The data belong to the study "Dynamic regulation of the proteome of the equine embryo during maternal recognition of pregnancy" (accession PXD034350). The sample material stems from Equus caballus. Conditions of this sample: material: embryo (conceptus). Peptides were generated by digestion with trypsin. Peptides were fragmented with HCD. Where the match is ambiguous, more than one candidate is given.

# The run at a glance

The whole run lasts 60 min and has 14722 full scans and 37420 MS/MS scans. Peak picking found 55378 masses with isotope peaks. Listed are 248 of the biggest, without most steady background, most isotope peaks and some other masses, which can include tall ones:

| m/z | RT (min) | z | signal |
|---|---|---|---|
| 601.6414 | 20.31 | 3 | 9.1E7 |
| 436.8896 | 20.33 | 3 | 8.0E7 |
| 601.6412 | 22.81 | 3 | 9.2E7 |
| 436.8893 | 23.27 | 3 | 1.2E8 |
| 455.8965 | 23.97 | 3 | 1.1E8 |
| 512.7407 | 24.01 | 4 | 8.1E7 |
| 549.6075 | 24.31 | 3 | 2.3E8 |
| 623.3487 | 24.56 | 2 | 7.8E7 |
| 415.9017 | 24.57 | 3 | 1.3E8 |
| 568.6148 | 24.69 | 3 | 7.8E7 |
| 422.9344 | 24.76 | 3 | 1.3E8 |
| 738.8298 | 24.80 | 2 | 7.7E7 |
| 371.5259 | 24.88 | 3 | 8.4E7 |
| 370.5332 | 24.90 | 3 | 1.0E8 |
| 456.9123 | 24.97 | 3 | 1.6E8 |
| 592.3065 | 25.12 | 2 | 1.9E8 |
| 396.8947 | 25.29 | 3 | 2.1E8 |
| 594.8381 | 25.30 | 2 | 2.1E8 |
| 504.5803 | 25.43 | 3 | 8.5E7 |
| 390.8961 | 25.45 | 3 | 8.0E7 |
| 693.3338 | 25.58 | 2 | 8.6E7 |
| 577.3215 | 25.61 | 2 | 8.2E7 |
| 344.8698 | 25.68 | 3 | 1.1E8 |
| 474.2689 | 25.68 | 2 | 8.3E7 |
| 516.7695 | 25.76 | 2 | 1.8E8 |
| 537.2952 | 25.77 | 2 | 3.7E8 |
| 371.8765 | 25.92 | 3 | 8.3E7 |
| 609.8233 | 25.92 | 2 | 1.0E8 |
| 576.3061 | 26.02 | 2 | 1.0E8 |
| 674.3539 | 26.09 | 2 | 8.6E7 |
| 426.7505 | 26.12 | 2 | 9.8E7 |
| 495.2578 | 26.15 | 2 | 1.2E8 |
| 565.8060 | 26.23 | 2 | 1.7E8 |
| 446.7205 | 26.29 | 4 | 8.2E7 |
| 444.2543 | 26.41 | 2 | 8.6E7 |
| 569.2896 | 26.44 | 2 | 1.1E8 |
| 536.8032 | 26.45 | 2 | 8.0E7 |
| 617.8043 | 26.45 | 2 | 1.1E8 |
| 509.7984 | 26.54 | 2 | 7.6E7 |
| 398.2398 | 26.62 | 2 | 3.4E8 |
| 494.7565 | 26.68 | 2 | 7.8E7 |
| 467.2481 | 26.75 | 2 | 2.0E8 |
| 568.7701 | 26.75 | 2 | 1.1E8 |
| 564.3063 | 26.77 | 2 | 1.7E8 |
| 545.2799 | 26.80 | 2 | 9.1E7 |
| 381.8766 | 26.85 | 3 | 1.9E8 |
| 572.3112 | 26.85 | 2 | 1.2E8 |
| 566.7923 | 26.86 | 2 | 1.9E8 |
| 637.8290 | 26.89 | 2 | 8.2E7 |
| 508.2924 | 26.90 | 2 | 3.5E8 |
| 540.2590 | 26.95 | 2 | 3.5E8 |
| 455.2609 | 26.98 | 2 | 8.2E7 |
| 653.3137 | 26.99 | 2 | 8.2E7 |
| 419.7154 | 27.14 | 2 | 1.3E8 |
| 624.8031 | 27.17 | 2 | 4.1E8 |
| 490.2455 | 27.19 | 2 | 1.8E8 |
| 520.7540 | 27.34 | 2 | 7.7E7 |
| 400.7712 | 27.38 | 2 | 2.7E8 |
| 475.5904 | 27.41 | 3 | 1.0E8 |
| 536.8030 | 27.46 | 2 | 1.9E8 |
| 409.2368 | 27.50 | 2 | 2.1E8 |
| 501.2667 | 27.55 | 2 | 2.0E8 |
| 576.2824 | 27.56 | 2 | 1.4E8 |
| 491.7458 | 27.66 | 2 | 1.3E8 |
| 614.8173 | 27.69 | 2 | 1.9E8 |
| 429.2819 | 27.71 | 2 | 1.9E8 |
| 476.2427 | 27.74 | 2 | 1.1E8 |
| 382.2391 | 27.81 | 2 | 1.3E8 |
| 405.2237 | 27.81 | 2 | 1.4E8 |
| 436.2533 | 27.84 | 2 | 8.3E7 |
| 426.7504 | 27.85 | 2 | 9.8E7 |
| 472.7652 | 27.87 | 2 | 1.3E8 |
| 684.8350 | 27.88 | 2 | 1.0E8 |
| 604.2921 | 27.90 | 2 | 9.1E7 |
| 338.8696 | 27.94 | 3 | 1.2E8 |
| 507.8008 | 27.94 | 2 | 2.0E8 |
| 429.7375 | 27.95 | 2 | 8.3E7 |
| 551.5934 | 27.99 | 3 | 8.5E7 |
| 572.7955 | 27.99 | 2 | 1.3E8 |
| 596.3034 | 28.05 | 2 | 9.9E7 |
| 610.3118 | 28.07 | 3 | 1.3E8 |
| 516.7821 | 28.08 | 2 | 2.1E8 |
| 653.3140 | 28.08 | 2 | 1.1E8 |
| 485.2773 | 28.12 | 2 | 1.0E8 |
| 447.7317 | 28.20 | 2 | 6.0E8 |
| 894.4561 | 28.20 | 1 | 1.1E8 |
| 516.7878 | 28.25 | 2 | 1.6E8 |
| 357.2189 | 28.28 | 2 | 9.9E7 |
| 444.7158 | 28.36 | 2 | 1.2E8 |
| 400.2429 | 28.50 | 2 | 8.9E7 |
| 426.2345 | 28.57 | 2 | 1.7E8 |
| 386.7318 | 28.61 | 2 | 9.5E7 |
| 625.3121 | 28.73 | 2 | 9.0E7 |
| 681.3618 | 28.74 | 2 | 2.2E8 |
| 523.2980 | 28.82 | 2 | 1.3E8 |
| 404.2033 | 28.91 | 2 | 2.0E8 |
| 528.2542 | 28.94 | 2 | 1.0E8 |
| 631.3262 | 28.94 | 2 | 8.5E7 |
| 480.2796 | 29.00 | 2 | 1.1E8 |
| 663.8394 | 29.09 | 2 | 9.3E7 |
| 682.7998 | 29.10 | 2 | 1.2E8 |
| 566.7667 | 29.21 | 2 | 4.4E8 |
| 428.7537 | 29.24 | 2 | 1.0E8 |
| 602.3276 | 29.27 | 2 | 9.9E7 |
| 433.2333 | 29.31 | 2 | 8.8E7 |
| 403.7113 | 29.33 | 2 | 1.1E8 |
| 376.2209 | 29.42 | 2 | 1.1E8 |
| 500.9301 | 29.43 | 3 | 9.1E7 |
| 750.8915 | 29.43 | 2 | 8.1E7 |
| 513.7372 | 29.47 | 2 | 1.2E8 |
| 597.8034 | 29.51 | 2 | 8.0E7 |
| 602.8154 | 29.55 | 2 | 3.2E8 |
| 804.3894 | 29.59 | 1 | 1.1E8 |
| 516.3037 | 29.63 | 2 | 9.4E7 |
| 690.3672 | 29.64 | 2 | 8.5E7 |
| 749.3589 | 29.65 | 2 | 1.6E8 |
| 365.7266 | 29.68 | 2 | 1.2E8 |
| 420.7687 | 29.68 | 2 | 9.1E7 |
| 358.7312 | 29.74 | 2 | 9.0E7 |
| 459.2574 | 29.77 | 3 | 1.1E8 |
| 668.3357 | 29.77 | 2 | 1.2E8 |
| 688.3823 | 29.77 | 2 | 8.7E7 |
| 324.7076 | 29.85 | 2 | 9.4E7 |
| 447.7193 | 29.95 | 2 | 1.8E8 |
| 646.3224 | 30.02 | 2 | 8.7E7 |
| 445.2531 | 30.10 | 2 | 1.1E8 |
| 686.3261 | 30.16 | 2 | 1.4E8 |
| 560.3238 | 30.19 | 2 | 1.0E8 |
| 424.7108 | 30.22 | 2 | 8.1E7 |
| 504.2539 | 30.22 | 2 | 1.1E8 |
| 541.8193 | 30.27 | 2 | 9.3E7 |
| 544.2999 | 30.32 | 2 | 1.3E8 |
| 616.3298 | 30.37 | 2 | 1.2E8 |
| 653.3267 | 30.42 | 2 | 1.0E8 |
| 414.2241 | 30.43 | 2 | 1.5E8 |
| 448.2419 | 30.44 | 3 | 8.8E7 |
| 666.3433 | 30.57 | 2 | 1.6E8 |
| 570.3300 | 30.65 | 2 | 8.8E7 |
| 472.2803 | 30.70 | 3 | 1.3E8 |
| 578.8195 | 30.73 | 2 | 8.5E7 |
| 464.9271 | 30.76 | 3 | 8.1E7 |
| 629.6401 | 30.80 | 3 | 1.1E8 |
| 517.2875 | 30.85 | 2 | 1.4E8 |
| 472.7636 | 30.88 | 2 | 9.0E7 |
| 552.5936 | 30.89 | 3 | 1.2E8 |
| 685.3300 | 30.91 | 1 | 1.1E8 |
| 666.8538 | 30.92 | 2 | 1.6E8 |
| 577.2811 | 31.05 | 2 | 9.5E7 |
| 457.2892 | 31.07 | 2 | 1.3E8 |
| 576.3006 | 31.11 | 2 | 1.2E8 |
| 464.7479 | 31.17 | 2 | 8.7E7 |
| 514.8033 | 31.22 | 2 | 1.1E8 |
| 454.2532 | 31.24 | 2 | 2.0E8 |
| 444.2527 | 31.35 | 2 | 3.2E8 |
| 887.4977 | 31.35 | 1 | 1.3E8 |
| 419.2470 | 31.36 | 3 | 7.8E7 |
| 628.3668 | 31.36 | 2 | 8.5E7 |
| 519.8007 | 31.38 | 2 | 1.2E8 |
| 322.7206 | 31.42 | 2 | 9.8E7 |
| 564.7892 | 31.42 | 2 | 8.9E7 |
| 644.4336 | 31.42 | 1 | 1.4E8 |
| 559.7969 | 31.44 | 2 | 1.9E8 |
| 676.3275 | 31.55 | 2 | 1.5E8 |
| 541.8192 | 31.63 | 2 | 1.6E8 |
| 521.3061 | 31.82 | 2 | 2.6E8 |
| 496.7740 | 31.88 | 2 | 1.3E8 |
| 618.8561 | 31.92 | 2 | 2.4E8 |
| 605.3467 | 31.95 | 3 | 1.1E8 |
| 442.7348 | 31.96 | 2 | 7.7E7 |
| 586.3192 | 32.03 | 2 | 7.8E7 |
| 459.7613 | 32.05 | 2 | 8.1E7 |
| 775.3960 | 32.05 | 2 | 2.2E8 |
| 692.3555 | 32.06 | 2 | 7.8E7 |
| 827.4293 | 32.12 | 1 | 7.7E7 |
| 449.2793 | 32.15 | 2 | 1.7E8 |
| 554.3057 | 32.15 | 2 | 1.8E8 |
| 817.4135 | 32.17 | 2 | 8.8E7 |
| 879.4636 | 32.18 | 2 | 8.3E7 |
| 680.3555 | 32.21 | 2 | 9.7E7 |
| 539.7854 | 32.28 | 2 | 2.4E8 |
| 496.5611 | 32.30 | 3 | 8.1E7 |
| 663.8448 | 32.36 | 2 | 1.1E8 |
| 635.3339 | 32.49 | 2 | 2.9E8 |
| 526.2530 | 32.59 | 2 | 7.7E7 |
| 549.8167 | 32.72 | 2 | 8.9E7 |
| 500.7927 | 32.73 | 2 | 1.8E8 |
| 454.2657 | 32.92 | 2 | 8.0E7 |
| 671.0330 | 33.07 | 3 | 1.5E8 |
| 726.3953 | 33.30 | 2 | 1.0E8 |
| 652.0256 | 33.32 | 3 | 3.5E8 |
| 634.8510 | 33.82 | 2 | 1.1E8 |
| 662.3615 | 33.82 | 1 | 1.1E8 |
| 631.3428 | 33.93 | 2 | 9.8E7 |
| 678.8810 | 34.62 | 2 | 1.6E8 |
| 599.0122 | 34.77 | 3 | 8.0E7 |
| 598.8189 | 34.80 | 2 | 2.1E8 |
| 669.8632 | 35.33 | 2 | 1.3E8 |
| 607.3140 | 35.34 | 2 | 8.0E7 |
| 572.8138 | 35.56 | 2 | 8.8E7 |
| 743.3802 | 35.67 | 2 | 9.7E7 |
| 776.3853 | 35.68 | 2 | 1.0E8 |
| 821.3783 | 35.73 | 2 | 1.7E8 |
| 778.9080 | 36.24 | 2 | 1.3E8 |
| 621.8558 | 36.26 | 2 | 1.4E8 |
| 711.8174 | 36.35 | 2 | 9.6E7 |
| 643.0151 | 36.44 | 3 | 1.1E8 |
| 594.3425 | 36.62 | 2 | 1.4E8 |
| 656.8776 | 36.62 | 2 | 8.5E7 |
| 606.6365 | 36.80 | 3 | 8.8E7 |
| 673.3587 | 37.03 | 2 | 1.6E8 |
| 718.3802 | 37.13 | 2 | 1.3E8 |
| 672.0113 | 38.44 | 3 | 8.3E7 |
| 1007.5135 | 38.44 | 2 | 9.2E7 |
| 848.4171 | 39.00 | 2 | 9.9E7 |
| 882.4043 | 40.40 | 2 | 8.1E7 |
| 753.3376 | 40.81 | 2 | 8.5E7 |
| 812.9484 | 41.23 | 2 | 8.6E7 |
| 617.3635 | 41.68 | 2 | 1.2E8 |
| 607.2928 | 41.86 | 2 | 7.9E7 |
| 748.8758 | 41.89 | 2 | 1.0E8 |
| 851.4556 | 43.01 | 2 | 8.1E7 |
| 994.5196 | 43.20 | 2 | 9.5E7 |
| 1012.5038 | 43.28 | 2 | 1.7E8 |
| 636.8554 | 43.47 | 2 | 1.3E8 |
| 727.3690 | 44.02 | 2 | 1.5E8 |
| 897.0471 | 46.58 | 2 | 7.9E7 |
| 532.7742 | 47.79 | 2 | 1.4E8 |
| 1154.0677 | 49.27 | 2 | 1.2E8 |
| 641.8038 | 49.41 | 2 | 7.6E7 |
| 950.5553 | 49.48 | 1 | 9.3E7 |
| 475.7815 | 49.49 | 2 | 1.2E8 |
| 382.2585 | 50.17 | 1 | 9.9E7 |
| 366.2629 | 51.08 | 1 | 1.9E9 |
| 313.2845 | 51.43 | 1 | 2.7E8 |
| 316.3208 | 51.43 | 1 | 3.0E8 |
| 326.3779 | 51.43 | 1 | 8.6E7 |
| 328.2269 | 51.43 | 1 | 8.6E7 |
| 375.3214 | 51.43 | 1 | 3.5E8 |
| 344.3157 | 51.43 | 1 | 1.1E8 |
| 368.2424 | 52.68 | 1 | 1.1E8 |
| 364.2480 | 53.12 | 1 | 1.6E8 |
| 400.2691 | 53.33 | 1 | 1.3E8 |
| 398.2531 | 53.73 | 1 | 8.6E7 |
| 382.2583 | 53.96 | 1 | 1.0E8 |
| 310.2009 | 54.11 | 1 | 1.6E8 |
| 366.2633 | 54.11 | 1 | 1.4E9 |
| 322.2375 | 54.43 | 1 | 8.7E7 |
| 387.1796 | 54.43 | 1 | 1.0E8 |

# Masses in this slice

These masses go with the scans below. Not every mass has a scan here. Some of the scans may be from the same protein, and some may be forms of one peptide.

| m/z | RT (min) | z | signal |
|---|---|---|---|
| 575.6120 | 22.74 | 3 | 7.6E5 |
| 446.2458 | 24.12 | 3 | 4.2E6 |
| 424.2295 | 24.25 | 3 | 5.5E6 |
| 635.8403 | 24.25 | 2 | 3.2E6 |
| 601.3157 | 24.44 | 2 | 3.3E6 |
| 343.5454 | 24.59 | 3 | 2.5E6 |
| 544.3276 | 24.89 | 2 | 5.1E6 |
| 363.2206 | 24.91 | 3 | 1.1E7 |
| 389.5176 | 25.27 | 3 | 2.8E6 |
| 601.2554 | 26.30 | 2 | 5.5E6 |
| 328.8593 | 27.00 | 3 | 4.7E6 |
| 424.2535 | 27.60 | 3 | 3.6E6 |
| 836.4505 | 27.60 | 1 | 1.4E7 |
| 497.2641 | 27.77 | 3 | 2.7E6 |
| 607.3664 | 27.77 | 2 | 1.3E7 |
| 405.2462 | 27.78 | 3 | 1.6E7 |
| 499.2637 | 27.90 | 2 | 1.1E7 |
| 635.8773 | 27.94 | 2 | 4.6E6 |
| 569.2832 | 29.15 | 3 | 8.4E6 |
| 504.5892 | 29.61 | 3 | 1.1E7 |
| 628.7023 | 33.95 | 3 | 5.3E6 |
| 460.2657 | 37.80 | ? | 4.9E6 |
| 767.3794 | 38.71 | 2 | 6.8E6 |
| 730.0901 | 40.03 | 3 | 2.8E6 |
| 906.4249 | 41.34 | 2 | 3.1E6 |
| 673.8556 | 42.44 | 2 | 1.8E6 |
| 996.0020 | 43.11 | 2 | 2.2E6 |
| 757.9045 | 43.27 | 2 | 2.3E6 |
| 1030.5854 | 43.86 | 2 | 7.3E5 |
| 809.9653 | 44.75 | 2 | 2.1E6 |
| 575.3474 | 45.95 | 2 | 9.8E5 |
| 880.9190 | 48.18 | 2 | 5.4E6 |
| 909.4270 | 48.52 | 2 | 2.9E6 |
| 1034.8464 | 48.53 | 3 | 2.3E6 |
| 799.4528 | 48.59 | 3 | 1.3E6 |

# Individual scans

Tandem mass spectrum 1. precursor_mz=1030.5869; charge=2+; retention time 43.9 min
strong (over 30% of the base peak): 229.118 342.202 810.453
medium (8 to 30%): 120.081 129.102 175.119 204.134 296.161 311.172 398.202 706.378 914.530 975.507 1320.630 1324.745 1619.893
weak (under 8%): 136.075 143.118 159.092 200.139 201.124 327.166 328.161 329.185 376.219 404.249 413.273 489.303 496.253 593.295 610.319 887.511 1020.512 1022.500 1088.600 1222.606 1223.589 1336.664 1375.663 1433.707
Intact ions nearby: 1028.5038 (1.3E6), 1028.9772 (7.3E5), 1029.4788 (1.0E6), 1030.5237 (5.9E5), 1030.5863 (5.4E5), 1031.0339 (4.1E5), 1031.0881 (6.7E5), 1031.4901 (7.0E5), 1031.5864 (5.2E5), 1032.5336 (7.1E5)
Identified fragments: none
Putative peptide: no peptide assigned

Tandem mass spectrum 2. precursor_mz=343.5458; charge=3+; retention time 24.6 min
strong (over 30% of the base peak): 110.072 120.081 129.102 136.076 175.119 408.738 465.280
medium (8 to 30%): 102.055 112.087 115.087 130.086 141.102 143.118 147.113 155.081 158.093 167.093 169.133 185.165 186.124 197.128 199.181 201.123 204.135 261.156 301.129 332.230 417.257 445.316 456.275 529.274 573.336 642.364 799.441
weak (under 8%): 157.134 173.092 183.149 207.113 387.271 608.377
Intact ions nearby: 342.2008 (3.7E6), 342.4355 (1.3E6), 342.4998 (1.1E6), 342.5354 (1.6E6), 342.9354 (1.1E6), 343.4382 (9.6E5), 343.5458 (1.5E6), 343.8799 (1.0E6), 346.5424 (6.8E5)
Identified fragments:
175.119 → y1
387.271 → y3
573.336 → y5
408.738 → y7(2+)
465.280 → y8(2+)
158.093 → y1-17
799.441 → y7-17
456.275 → y8-18(2+)
185.165 → a2
102.055 → E immonium
112.087 → R-17 immonium
Putative peptide: VLSRGEVIR (99%)
Source protein: inorganic diphosphatase (PPA2, A0A3Q2I8U5)

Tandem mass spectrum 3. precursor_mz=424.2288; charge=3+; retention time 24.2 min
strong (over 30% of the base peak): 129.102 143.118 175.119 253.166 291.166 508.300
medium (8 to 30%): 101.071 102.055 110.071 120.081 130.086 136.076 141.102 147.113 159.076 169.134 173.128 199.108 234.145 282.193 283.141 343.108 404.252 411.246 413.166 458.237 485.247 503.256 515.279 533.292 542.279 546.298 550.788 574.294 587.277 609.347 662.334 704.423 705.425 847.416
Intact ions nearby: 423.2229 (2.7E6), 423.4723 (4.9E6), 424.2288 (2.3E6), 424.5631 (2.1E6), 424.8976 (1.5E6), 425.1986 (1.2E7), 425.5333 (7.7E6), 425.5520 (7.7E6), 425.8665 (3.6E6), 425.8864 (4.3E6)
Identified fragments:
147.113 → y1
234.145 → y2
291.166 → y3
404.252 → y4
533.292 → y5
662.334 → y6
847.416 → y8
283.141 → y8(3+)
550.788 → y10(2+)
609.347 → b5
129.102 → y1-18
130.086 → y1-17
515.279 → y5-18
542.279 → y10-17(2+)
143.118 → a1
101.071 → Q immonium
102.055 → E immonium
Putative peptide: (cam)-IRPGQEELGSK (85%)
Source protein: Basigin (A0A3Q2GVR9)

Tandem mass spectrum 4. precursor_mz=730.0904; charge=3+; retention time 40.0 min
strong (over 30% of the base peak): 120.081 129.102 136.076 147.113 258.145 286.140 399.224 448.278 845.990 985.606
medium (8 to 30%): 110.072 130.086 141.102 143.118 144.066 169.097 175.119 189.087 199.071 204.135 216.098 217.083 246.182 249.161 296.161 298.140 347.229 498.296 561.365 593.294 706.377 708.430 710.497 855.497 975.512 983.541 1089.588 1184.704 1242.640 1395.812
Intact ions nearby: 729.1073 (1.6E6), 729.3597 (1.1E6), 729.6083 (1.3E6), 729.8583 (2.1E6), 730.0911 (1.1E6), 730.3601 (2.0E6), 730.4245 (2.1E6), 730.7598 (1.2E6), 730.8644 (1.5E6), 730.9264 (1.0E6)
Identified fragments:
147.113 → y1
985.606 → y9
1395.812 → y13
845.990 → y16(2+)
286.140 → b2
399.224 → b3
498.296 → b4
130.086 → y1-17
129.102 → a1
258.145 → a2
141.102 → int. PA-28
169.097 → int. PA
216.098 → int. QS
296.161 → int. PPT
298.140 → int. PAE
593.294 → int. PPTPAE
Putative peptide: (cam)-VELVPPTPAEIPTAIQSLKK (25%); alternatively VE(cam)LVPPTPAEIPTAIQSLKK (15%)
Positional isomers that this scan does not fully resolve.
Source protein: ATP synthase subunit (F7BYD1), if the peptide is right

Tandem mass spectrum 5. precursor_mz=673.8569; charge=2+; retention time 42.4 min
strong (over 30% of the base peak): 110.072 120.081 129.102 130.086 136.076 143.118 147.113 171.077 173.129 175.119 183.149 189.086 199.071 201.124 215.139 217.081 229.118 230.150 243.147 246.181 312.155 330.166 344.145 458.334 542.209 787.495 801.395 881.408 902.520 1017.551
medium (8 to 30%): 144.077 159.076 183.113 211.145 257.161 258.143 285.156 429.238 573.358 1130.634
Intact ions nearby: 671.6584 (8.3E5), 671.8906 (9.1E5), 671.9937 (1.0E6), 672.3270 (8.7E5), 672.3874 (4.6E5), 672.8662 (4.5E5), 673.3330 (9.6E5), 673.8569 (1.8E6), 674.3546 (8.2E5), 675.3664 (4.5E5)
Identified fragments:
147.113 → y1
246.181 → y2
458.334 → y4
573.358 → y5
787.495 → y7
902.520 → y8
1017.551 → y9
1130.634 → y10
217.081 → b2
330.166 → b3
129.102 → y1-18
130.086 → y1-17
199.071 → b2-18
312.155 → b3-18
542.209 → b5-18
189.086 → a2
344.145 → int. LDD
429.238 → int. TDLV
Putative peptide: ESLDDLTDLVVK (99%)
Source protein: Insulin-degrading enzyme (IDE, A0A9L0RTX9)

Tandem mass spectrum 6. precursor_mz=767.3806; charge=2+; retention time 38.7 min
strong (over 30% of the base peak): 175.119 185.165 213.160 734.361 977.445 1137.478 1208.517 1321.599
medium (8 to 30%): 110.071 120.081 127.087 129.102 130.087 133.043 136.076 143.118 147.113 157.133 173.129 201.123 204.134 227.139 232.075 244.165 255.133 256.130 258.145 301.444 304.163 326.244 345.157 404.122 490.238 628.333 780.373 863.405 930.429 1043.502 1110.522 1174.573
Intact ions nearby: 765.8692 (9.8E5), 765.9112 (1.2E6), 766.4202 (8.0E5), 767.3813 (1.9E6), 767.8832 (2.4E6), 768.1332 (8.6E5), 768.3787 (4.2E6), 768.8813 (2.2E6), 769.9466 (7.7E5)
Identified fragments:
175.119 → y1
304.163 → y2
490.238 → y3
734.361 → y5
863.405 → y6
977.445 → y7
1137.478 → y8
1208.517 → y9
1321.599 → y10
213.160 → b2
326.244 → b3
185.165 → a2
232.075 → int. AC(cam)
345.157 → int. LAC(cam)
404.122 → int. C(cam)NE
120.081 → F immonium
133.043 → C(cam) immonium
Putative peptide: VILAC(cam)NEPFWER (99%)
Source protein: Amine oxidase (LOC100147151, F7CWC8)

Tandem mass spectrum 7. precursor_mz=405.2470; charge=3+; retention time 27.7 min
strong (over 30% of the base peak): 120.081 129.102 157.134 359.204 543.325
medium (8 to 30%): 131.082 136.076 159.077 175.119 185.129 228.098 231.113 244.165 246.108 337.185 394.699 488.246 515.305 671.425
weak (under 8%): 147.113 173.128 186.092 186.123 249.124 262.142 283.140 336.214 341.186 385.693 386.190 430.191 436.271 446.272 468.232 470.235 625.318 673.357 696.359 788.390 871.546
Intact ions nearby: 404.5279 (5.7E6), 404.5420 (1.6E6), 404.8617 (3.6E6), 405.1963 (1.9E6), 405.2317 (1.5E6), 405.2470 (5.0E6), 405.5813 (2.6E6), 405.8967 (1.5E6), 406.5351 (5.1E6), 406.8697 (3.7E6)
Identified fragments:
175.119 → y1
446.272 → y4
543.325 → y5
671.425 → y6
871.546 → y8
436.271 → y8(2+)
515.305 → y10(2+)
185.129 → b2
336.214 → b7(2+)
186.123 → y3-18(2+)
157.134 → a2
244.165 → a3
228.098 → int. SAS-18
246.108 → int. SAS
Putative peptide: ALSASLKPGTIR (99%)
Source protein: Amine oxidase (LOC100147151, F7CWC8)

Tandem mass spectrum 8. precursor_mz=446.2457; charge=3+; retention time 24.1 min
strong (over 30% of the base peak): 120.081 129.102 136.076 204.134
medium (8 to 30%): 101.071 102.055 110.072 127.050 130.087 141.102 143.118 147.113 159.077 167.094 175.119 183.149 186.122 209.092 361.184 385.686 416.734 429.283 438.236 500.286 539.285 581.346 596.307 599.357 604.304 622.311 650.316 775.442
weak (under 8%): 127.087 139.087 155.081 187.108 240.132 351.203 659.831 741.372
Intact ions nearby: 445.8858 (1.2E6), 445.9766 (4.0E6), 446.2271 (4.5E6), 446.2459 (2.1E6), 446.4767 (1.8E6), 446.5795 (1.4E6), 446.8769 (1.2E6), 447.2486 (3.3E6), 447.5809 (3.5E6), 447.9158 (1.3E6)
Identified fragments:
147.113 → y1
438.236 → y4
539.285 → y5
186.122 → b1
599.357 → b5
129.102 → y1-18
130.087 → y1-17
650.316 → y6-17
361.184 → y7-17(2+)
141.102 → b2-18(2+)
581.346 → b5-18
101.071 → Q immonium
120.081 → F immonium
Putative peptide: (cam)-KIVNSAQTGSFK (30%); alternatively K(cam)IVNSAQTGSFK (10%)
Positional isomers that this scan does not fully resolve.
Source protein: ATP synthase subunit (F7BYD1), if the peptide is right

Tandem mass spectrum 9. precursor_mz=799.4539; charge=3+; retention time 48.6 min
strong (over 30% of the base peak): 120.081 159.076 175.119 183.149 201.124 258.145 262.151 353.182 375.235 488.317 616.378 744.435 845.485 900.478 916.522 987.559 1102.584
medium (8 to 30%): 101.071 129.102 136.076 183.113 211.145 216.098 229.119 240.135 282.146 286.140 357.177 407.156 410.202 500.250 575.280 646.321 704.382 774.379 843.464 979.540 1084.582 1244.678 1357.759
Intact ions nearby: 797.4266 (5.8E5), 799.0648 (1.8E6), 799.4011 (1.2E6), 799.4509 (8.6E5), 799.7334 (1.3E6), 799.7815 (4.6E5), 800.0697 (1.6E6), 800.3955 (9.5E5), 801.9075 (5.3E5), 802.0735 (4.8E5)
Identified fragments:
175.119 → y1
704.382 → y5
1244.678 → y10
1357.759 → y11
843.464 → y14(2+)
229.119 → b2
201.124 → a2
101.071 → Q immonium
Putative peptide: EVPLSALTNILDAQLISQWKR isolated at M+1 (80%)
Source protein: Plasminogen activator inhibitor 1 (SERPINE1, F7DDC0), if the peptide is right

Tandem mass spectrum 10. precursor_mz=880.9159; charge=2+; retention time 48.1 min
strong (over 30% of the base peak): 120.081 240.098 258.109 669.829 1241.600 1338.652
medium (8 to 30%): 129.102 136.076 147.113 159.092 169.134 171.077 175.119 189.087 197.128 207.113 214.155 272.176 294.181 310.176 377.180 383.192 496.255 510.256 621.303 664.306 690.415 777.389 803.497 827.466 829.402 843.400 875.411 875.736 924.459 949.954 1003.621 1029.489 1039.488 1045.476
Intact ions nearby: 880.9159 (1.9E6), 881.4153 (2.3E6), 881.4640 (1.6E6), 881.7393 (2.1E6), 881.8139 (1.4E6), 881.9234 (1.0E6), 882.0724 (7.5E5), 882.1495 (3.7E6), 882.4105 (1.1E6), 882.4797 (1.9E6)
Identified fragments:
147.113 → y1
310.176 → y2
496.255 → y3
829.402 → y5
1045.476 → y7
1241.600 → y9
621.303 → y9(2+)
1338.652 → y10
669.829 → y10(2+)
189.087 → b2
129.102 → y1-18
171.077 → b2-18
258.109 → b3-18
169.134 → int. PV-28
197.128 → int. PV
294.181 → int. PPV
510.256 → int. PPVTD
120.081 → F immonium
136.076 → Y immonium
159.092 → W immonium
Putative peptide: STSFPPVTDWFWYK (99%)
Source protein: Basigin (A0A3Q2GVR9)

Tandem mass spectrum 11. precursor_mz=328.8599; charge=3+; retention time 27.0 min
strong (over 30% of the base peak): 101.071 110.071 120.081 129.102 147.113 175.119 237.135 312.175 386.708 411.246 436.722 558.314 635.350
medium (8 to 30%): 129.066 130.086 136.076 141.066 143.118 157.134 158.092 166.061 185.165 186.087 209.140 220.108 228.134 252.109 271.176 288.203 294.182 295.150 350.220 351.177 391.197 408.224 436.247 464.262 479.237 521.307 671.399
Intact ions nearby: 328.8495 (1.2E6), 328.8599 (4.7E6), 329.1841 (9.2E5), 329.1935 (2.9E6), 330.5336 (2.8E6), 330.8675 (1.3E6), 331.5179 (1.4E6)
Identified fragments:
147.113 → y1
294.182 → y2
408.224 → y3
521.307 → y4
635.350 → y5
386.708 → y6(2+)
436.247 → y7(2+)
350.220 → b3
464.262 → b4
129.102 → y1-18
130.086 → y1-17
391.197 → y3-17
185.165 → a2
351.177 → int. VHN
479.237 → int. HNLN
110.071 → H immonium
120.081 → F immonium
Putative peptide: LVHNLNFK (99%)
Source protein: N-sulfoglucosamine sulfohydrolase (SGSH, F6RC31)

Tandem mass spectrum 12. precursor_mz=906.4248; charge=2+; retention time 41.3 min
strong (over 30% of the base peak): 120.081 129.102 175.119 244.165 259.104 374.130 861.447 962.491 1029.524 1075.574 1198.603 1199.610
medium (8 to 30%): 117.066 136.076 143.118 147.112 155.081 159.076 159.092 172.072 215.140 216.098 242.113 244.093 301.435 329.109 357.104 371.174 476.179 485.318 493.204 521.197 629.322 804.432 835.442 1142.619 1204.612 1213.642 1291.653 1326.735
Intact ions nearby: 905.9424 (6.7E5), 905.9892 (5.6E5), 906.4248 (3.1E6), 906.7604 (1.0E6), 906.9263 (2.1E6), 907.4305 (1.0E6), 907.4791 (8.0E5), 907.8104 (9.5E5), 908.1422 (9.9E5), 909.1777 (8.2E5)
Identified fragments:
147.112 → y1
244.165 → y2
804.432 → y7
861.447 → y8
962.491 → y9
1075.574 → y10
1204.612 → y11
1291.653 → y12
259.104 → b2
374.130 → b3
521.197 → b4
129.102 → y1-18
357.104 → b3-17
117.066 → a1
493.204 → a4
159.076 → int. TG
215.140 → int. IT
216.098 → int. TGG
244.093 → int. DQ
120.081 → F immonium
Putative peptide: (cam)-SNDFSEITGGFDQLPK (65%)
Source protein: Amine oxidase (LOC100147151, F7CWC8), if the peptide is right

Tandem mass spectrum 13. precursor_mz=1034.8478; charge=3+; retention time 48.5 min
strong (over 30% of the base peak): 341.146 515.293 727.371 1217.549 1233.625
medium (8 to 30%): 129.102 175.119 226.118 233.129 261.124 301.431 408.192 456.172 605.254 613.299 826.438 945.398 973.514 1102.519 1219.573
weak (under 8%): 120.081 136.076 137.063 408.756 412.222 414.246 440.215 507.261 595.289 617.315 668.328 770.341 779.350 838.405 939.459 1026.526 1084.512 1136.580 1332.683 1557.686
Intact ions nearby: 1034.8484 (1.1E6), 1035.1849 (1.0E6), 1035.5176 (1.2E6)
Identified fragments:
175.119 → y1
414.246 → y4
515.293 → y5
727.371 → y7
826.438 → y8
973.514 → y9
1136.580 → y10
1233.625 → y11
617.315 → y11(2+)
1332.683 → y12
613.299 → b5
838.405 → b7
939.459 → b8
1102.519 → b9
1217.549 → b10
1557.686 → b13
595.289 → b5-18
1084.512 → b9-18
226.118 → int. PQ
233.129 → int. PY-28
261.124 → int. PY
341.146 → int. DPQ
408.192 → int. PYF
440.215 → int. PQDV
456.172 → int. DPQD
507.261 → int. VPYF
605.254 → int. PQTYD
120.081 → F immonium
136.076 → Y immonium
Putative peptide: IPDWTPQTYDPQDVLVPYFVPDTPAAR isolated at M+1 (99%)
Source protein: N-sulfoglucosamine sulfohydrolase (SGSH, F6RC31)

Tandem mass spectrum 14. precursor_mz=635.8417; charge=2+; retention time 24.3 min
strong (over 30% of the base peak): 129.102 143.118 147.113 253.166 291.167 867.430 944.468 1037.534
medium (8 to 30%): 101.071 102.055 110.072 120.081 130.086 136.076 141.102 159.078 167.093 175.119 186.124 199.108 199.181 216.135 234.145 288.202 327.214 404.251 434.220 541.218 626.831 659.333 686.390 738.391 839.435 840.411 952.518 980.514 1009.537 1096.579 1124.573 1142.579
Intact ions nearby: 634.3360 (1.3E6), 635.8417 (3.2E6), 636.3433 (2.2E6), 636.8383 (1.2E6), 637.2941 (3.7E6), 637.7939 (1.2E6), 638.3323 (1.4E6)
Same neutral mass as scan 3, in a different charge state and at about the same time. The peaks in common include scan 3's y1, y2, y3 and y4.
Identified fragments:
147.113 → y1
234.145 → y2
291.167 → y3
404.251 → y4
944.468 → y9
327.214 → b2
738.391 → b6
867.430 → b7
434.220 → b7(2+)
980.514 → b8
1037.534 → b9
1124.573 → b10
129.102 → y1-18
130.086 → y1-17
216.135 → y2-18
143.118 → a1
839.435 → a7
952.518 → a8
1009.537 → a9
1096.579 → a10
626.831 → precursor-18(2+)
101.071 → Q immonium
102.055 → E immonium
Putative peptide: (cam)-IRPGQEELGSK (65%)
Source protein: Basigin (A0A3Q2GVR9), if the peptide is right

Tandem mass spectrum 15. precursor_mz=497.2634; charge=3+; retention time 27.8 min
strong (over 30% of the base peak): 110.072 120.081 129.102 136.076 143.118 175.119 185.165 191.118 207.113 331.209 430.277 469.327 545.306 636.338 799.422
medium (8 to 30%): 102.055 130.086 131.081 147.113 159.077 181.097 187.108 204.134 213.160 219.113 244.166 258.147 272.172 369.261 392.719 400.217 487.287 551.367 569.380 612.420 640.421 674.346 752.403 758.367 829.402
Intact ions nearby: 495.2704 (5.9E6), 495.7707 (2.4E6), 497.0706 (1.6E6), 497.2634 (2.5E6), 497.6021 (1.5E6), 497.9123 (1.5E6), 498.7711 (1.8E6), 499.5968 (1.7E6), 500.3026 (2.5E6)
Identified fragments: none
Putative peptide: not identified

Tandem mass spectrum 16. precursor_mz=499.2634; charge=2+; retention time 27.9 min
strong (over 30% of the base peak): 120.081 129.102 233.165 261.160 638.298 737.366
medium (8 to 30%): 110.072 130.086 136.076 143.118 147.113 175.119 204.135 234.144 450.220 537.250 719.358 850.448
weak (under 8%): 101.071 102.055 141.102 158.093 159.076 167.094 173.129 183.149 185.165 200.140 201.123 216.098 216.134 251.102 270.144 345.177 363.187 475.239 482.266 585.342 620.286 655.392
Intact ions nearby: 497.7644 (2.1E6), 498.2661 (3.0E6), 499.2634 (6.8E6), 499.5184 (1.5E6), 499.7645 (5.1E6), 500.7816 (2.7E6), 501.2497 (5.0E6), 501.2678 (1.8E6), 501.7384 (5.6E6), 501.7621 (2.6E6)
Identified fragments:
147.113 → y1
234.144 → y2
363.187 → y3
450.220 → y4
537.250 → y5
638.298 → y6
737.366 → y7
850.448 → y8
261.160 → b2
129.102 → y1-18
130.086 → y1-17
216.134 → y2-18
345.177 → y3-18
620.286 → y6-18
719.358 → y7-18
233.165 → a2
173.129 → int. VT-28
201.123 → int. VT
102.055 → E immonium
120.081 → F immonium
Putative peptide: FLVTSSESK (99%)
Source protein: Basigin (A0A3Q2GVR9)

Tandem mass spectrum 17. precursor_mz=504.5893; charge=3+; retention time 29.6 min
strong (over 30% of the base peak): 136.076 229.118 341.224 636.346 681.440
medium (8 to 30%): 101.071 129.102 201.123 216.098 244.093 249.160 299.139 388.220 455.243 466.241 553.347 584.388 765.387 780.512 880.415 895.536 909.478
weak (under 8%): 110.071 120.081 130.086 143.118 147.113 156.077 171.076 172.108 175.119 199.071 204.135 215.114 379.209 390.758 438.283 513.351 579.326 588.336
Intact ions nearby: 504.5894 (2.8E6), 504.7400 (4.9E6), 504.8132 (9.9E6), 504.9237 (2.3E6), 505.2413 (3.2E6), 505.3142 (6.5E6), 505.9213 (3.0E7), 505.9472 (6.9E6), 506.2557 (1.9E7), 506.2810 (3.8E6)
Identified fragments:
147.113 → y1
204.135 → y2
388.220 → y4
588.336 → y6
909.478 → y9
455.243 → y9(2+)
129.102 → y1-18
130.086 → y1-17
249.160 → a2
110.071 → H immonium
136.076 → Y immonium
Putative peptide: YIYYPSHSLPSGK (90%)
Source protein: Amine oxidase (LOC100147151, F7CWC8)
Probably mixed in: IDVPALRPK/2 at m/z 504.81, with b2 229.118, y4 513.351, y5 584.388, y6 681.440, y7 780.512, y8 895.536

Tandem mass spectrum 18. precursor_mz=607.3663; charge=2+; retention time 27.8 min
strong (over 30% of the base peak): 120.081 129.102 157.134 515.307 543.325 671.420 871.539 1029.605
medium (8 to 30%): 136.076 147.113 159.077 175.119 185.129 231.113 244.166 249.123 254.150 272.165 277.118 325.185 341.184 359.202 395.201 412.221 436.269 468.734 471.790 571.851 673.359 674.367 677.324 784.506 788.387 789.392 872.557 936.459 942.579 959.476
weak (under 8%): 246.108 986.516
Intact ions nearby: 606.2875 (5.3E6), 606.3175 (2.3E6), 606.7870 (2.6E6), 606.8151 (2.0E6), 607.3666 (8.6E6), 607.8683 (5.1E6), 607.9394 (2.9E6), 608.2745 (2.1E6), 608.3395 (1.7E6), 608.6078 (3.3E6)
The same neutral mass as scan 7, in a different charge state and at about the same time. Shared peaks include that scan's b2, y1, y5, y8, y8(2+) and y10(2+).
Identified fragments:
175.119 → y1
543.325 → y5
784.506 → y7
871.539 → y8
436.269 → y8(2+)
942.579 → y9
471.790 → y9(2+)
1029.605 → y10
515.307 → y10(2+)
571.851 → y11(2+)
185.129 → b2
272.165 → b3
254.150 → b3-18
325.185 → b4-18
412.221 → b5-18
157.134 → a2
244.166 → a3
159.077 → int. SA
246.108 → int. SAS
Putative peptide: ALSASLKPGTIR (99%)
Source protein: Amine oxidase (LOC100147151, F7CWC8)

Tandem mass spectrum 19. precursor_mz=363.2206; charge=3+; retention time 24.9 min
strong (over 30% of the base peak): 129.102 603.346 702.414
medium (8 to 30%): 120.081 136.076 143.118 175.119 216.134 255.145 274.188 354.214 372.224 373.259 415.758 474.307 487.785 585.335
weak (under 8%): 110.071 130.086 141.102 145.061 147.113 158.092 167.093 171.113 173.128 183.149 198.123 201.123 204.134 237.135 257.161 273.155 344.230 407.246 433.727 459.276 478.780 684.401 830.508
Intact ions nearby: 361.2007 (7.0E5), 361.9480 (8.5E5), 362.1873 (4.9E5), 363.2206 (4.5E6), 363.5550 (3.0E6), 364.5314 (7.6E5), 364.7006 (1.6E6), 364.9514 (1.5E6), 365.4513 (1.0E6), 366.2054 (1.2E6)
Identified fragments:
175.119 → y1
274.188 → y2
373.259 → y3
474.307 → y4
603.346 → y5
702.414 → y6
830.508 → y7
415.758 → y7(2+)
459.276 → y8(2+)
487.785 → y9(2+)
171.113 → b2
158.092 → y1-17
257.161 → y2-17
585.335 → y5-18
684.401 → y6-18
407.246 → y7-17(2+)
478.780 → y9-18(2+)
143.118 → a2
145.061 → int. GS
173.128 → int. TV-28
198.123 → int. SK-18
201.123 → int. TV
216.134 → int. SK
255.145 → int. GSK-18
273.155 → int. GSK
372.224 → int. GSKV
Putative peptide: LGSKVETVVR (99%)
Source protein: Amine oxidase (LOC100147151, F7CWC8)

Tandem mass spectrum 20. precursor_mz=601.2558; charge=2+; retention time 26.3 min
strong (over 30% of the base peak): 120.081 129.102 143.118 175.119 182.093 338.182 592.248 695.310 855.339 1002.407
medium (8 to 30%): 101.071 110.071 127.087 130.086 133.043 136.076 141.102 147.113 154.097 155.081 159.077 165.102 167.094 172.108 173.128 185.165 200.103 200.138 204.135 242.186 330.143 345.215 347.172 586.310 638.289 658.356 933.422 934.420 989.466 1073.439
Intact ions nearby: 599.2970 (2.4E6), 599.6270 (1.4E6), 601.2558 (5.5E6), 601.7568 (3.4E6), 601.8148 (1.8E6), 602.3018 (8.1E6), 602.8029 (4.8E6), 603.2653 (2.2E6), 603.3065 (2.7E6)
Identified fragments:
175.119 → y1
338.182 → y2
638.289 → y5
695.310 → y6
855.339 → y7
1002.407 → y8
1073.439 → y9
200.103 → b2
347.172 → b3
182.093 → b2-18
330.143 → b3-17
101.071 → a1
172.108 → a2
592.248 → precursor-18(2+)
120.081 → F immonium
133.043 → C(cam) immonium
136.076 → Y immonium
Putative peptide: QAFC(cam)GGNEYR (99%)
Source protein: Phosphoacetylglucosamine mutase (PGM3, A0A9L0T763)

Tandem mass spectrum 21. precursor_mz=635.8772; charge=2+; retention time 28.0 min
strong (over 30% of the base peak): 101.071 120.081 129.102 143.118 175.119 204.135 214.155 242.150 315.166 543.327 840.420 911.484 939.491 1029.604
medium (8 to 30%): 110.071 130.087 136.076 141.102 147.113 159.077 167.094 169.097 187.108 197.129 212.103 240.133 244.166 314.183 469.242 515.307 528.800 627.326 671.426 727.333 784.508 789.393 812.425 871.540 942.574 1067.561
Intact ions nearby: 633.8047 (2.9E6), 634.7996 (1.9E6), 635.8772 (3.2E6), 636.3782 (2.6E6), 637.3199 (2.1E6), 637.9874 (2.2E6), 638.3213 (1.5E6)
Compared with scan 7, the neutral mass is about 57.02 Da heavier. Shared peaks include that scan's y1, y5, y6, y8 and y10(2+). Moved by the same mass: that scan's b2 to 242.150.
Identified fragments:
175.119 → y1
543.327 → y5
671.426 → y6
784.508 → y7
871.540 → y8
942.574 → y9
1029.604 → y10
515.307 → y10(2+)
242.150 → b2
469.242 → b5-18
101.071 → a1
214.155 → a2
159.077 → int. SA
Putative peptide: (cam)-ALSASLKPGTIR (65%)
Source protein: Amine oxidase (LOC100147151, F7CWC8), if the peptide is right

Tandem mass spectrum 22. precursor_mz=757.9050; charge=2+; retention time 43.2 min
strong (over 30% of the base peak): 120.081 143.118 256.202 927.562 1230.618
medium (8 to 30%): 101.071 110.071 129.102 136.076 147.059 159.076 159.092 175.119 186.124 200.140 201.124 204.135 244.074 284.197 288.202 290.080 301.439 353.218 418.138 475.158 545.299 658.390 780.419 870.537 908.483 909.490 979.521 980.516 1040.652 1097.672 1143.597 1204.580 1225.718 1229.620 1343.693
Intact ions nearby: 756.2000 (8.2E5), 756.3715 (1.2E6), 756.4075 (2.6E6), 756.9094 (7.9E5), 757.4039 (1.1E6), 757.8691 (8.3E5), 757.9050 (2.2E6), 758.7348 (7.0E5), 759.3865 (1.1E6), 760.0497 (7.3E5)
Identified fragments:
175.119 → y1
288.202 → y2
545.299 → y4
658.390 → y5
870.537 → y7
927.562 → y8
1040.652 → y9
1097.672 → y10
1225.718 → y11
290.080 → b2
418.138 → b3
475.158 → b4
147.059 → a1
284.197 → int. IGL
101.071 → Q immonium
Putative peptide: (carb)-MDQGIGLVLQELR (85%)
Source protein: N-sulfoglucosamine sulfohydrolase (SGSH, F6RC31)

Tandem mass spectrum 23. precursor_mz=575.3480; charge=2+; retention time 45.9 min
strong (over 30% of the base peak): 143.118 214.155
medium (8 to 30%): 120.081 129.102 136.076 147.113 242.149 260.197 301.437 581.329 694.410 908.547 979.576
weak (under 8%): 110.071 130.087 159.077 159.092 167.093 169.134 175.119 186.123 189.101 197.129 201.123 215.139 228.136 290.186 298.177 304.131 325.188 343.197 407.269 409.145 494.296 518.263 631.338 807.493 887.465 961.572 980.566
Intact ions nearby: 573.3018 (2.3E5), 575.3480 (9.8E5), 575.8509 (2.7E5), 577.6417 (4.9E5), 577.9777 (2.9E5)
Identified fragments:
147.113 → y1
260.197 → y2
407.269 → y3
494.296 → y4
581.329 → y5
694.410 → y6
807.493 → y7
908.547 → y8
979.576 → y9
242.149 → b2
343.197 → b3
129.102 → y1-18
130.087 → y1-17
961.572 → y9-18
325.188 → b3-18
143.118 → a1
214.155 → a2
197.129 → int. TL-18
201.123 → int. IS
215.139 → int. TL
120.081 → F immonium
Putative peptide: (cam)-IATLISSFLK (80%)
Source protein: Phosphoacetylglucosamine mutase (PGM3, A0A9L0T763), if the peptide is right

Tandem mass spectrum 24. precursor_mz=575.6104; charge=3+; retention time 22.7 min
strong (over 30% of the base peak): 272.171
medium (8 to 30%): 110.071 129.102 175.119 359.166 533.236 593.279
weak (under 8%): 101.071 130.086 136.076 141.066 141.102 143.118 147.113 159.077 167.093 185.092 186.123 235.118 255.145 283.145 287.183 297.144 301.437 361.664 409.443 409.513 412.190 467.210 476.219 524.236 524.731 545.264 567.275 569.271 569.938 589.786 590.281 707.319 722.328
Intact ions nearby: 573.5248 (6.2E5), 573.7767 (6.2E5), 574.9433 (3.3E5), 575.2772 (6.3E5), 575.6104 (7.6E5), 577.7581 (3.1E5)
Identified fragments:
175.119 → y1
272.171 → y2
545.264 → y5
359.166 → b3
593.279 → b5
297.144 → b5(2+)
722.328 → b6
361.664 → b6(2+)
412.190 → b7(2+)
476.219 → b8(2+)
533.236 → b9(2+)
589.786 → b10(2+)
255.145 → y2-17
467.210 → b8-18(2+)
524.236 → b9-18(2+)
524.731 → b9-17(2+)
569.271 → precursor-17(3+)
141.066 → int. AS-18
159.077 → int. AS
235.118 → int. PH
101.071 → Q immonium
110.071 → H immonium
Putative peptide: SRDPHETQNLASDPR isolated at M+2 (99%)
Source protein: N-sulfoglucosamine sulfohydrolase (SGSH, F6RC31)

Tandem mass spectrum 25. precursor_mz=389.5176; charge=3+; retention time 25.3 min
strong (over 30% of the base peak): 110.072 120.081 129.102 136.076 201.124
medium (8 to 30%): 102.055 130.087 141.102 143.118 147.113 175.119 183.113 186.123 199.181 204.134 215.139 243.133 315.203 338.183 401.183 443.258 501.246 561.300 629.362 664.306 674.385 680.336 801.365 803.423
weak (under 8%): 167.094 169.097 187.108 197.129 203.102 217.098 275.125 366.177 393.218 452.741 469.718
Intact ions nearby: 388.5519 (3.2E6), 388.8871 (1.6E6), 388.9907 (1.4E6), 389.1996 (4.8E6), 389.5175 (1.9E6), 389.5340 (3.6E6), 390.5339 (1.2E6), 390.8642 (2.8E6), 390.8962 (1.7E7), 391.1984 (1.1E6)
Identified fragments:
175.119 → y1
338.183 → y2
501.246 → y3
664.306 → y4
801.365 → y5
401.183 → y5(2+)
469.718 → y6(2+)
366.177 → b3
201.124 → a2
110.072 → H immonium
136.076 → Y immonium
Putative peptide: DLHHYYYR (99%)
Source protein: N-sulfoglucosamine sulfohydrolase (SGSH, F6RC31)

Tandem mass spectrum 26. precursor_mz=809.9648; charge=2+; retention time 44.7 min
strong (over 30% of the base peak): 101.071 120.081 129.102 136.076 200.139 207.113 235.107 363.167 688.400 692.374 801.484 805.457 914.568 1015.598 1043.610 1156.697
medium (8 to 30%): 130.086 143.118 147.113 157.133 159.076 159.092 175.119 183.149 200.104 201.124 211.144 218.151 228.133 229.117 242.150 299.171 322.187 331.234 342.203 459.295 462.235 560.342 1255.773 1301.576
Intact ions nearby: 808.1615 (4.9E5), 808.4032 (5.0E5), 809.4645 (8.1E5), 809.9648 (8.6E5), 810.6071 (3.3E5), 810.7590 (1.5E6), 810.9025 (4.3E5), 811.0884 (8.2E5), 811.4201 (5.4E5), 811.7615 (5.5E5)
Identified fragments:
147.113 → y1
218.151 → y2
331.234 → y3
459.295 → y4
560.342 → y5
688.400 → y6
801.484 → y7
914.568 → y8
1043.610 → y9
1156.697 → y10
1255.773 → y11
235.107 → b2
363.167 → b3
462.235 → b4
129.102 → y1-18
130.086 → y1-17
200.139 → y2-18
201.124 → y2-17
207.113 → a2
200.104 → int. AQ
228.133 → int. QV
242.150 → int. LQ
299.171 → int. AQV
342.203 → int. VLE
101.071 → Q immonium
136.076 → Y immonium
Putative peptide: YAQVLELLQTQLAK isolated at M+1 (99%)
Source protein: N-sulfoglucosamine sulfohydrolase (SGSH, F6RC31)

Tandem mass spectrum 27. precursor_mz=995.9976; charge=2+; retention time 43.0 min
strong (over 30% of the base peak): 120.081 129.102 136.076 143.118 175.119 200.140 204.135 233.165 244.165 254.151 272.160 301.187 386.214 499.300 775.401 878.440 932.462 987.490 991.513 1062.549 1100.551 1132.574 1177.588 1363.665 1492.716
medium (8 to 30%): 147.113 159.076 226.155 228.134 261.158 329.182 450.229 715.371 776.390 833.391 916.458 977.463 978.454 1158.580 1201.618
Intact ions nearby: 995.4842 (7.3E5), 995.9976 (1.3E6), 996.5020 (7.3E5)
Identified fragments:
175.119 → y1
386.214 → y3
499.300 → y4
715.371 → y6
878.440 → y7
991.513 → y8
1062.549 → y9
1177.588 → y10
1363.665 → y11
272.160 → b3
1492.716 → b13
254.151 → b3-18
143.118 → a2
244.165 → a3
987.490 → precursor-17(2+)
200.140 → int. VQ-28
228.134 → int. VQ
329.182 → int. TVQ
136.076 → Y immonium
Putative peptide: GLTVQEWDALYTDLPNR (99%)
Source protein: Phosphoacetylglucosamine mutase (PGM3, A0A9L0T763)

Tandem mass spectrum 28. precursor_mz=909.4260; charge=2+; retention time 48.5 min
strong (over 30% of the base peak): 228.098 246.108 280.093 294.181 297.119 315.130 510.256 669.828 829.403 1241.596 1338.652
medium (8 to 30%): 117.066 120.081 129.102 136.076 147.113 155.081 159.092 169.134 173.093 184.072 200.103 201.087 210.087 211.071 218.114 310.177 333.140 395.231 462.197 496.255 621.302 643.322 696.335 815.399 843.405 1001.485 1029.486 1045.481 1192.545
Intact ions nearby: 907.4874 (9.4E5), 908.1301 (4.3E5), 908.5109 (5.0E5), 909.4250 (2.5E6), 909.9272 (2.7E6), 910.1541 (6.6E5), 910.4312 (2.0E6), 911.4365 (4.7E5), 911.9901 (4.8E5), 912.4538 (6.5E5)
Compared with scan 10, the neutral mass is about 57.02 Da heavier. Shared peaks include scan 10's y2, y3, y5, y7, y9, y9(2+), y10 and y10(2+). Shifted by that mass: scan 10's b2 to 246.108.
Identified fragments:
147.113 → y1
310.177 → y2
496.255 → y3
643.322 → y4
829.403 → y5
1045.481 → y7
1241.596 → y9
621.302 → y9(2+)
1338.652 → y10
669.828 → y10(2+)
246.108 → b2
333.140 → b3
129.102 → y1-18
228.098 → b2-18
315.130 → b3-18
462.197 → b4-18
117.066 → a1
218.114 → a2
294.181 → int. PPV
395.231 → int. PPVT
510.256 → int. PPVTD
696.335 → int. PPVTDW
120.081 → F immonium
136.076 → Y immonium
159.092 → W immonium
Putative peptide: (cam)-STSFPPVTDWFWYK (70%)
Source protein: Basigin (A0A3Q2GVR9), if the peptide is right

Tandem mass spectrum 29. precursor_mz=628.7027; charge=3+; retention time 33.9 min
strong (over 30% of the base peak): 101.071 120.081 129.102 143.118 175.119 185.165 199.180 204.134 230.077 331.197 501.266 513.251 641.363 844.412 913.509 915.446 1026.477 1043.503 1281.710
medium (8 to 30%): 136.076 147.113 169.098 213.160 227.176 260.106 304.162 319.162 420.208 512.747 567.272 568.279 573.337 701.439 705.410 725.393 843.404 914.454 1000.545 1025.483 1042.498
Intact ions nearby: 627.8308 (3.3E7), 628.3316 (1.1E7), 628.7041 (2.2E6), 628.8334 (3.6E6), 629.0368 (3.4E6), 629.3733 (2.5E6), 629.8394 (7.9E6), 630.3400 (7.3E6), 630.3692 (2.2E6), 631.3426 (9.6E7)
Identified fragments:
175.119 → y1
573.337 → y5
701.439 → y6
913.509 → y8
1000.545 → y9
1281.710 → y12
641.363 → y12(2+)
705.410 → y13(2+)
227.176 → b2
199.180 → a2
120.081 → F immonium
Putative peptide: LITFKPALSPDKVDALR (99%)
Source protein: Amine oxidase (LOC100147151, F7CWC8)

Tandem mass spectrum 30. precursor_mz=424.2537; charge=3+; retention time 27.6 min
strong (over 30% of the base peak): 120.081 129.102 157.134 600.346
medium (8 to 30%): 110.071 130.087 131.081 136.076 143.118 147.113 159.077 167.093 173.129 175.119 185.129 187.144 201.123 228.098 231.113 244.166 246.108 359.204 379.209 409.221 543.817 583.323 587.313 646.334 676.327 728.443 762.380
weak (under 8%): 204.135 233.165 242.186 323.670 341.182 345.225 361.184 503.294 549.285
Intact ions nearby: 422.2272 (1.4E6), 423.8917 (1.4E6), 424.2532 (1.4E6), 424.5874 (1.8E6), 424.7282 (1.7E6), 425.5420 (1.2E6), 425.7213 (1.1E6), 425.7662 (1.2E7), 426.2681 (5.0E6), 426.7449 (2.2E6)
Identified fragments: none
Putative peptide: no reliable match

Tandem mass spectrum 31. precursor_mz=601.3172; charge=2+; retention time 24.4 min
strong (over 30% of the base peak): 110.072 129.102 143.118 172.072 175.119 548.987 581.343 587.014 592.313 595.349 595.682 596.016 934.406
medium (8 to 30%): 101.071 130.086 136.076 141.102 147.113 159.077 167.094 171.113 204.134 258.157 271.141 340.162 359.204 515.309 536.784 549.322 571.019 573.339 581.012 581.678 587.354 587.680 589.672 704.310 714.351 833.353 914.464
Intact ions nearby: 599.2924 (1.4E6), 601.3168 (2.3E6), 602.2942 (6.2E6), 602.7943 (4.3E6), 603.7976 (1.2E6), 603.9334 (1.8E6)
Identified fragments:
175.119 → y1
359.204 → y3
515.309 → y4
172.072 → b2
271.141 → b3
714.351 → y6-17
914.464 → y8-17
340.162 → b4-18
592.313 → precursor-18(2+)
Putative peptide: (cam)-GGVSITDRPSR (70%)
Source protein: Amine oxidase (LOC100147151, F7CWC8), if the peptide is right

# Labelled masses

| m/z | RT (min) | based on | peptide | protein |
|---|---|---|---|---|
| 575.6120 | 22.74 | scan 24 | SRDPHETQNLASDPR isolated at M+2 | SGSH |
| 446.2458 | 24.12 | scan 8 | (cam)-KIVNSAQTGSFK (only a guess) | ATP synthase subunit (F7BYD1), if the peptide is right |
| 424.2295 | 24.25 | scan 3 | (cam)-IRPGQEELGSK | Basigin (A0A3Q2GVR9) |
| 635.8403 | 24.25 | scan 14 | (cam)-IRPGQEELGSK (uncertain) | Basigin (A0A3Q2GVR9), if the peptide is right |
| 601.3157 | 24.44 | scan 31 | (cam)-GGVSITDRPSR (uncertain) | Amine oxidase (F7CWC8), if the peptide is right |
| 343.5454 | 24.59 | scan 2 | VLSRGEVIR | PPA2 |
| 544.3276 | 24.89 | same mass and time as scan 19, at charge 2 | LGSKVETVVR | Amine oxidase (F7CWC8) |
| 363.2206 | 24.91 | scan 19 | LGSKVETVVR | Amine oxidase (F7CWC8) |
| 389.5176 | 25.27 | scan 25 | DLHHYYYR | SGSH |
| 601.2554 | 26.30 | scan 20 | QAFC(cam)GGNEYR | PGM3 |
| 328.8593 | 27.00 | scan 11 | LVHNLNFK | SGSH |
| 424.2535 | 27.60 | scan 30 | unknown | - |
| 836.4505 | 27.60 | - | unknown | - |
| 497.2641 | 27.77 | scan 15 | unknown | - |
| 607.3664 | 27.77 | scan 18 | ALSASLKPGTIR | Amine oxidase (F7CWC8) |
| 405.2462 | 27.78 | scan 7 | ALSASLKPGTIR | Amine oxidase (F7CWC8) |
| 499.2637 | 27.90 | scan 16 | FLVTSSESK | Basigin (A0A3Q2GVR9) |
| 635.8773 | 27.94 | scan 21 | (cam)-ALSASLKPGTIR (uncertain) | Amine oxidase (F7CWC8), if the peptide is right |
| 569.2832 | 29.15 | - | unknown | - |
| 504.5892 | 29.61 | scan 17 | YIYYPSHSLPSGK | Amine oxidase (F7CWC8) |
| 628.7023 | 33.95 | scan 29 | LITFKPALSPDKVDALR | Amine oxidase (F7CWC8) |
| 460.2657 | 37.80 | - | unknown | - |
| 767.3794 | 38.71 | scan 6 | VILAC(cam)NEPFWER | Amine oxidase (F7CWC8) |
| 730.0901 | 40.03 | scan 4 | (cam)-VELVPPTPAEIPTAIQSLKK (only a guess) | ATP synthase subunit (F7BYD1), if the peptide is right |
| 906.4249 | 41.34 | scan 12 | (cam)-SNDFSEITGGFDQLPK (uncertain) | Amine oxidase (F7CWC8), if the peptide is right |
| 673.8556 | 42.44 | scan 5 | ESLDDLTDLVVK | IDE |
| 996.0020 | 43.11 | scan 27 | GLTVQEWDALYTDLPNR | PGM3 |
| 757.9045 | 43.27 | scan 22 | (carb)-MDQGIGLVLQELR | SGSH |
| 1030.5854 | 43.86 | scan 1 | unknown | - |
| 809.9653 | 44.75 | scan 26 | YAQVLELLQTQLAK isolated at M+1 | SGSH |
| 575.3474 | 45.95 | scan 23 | (cam)-IATLISSFLK (uncertain) | PGM3, if the peptide is right |
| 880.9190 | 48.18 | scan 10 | STSFPPVTDWFWYK | Basigin (A0A3Q2GVR9) |
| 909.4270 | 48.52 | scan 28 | (cam)-STSFPPVTDWFWYK (uncertain) | Basigin (A0A3Q2GVR9), if the peptide is right |
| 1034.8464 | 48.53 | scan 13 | IPDWTPQTYDPQDVLVPYFVPDTPAAR isolated at M+1 | SGSH |
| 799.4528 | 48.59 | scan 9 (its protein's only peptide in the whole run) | EVPLSALTNILDAQLISQWKR isolated at M+1 (uncertain) | SERPINE1, if the peptide is right (rests on one peptide) |

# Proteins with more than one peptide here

- Scans 3, 10 and 16: 3 peptides of Basigin (A0A3Q2GVR9). These scans cover residues 48-58, 152-165 and 182-190 of its 293 residues. Scans 14 and 28 may belong here too.
- Scans 6, 7, 17, 18, 19 and 29: 5 peptides of Amine oxidase (LOC100147151, F7CWC8). These scans cover residues 270-291, 328-344, 354-365 and 381-393 of its 530 residues. Scans 12, 21 and 31 may belong here too.
- Scans 11, 13, 22, 24, 25 and 26: 6 peptides of N-sulfoglucosamine sulfohydrolase (SGSH, F6RC31). These scans cover residues 228-254, 267-279, 407-414, 447-454 and 463-491 of its 523 residues.
- Scans 20 and 27: 2 peptides of Phosphoacetylglucosamine mutase (PGM3, A0A9L0T763). These scans cover residues 225-234 and 462-478 of its 570 residues. Scan 23 may belong here too.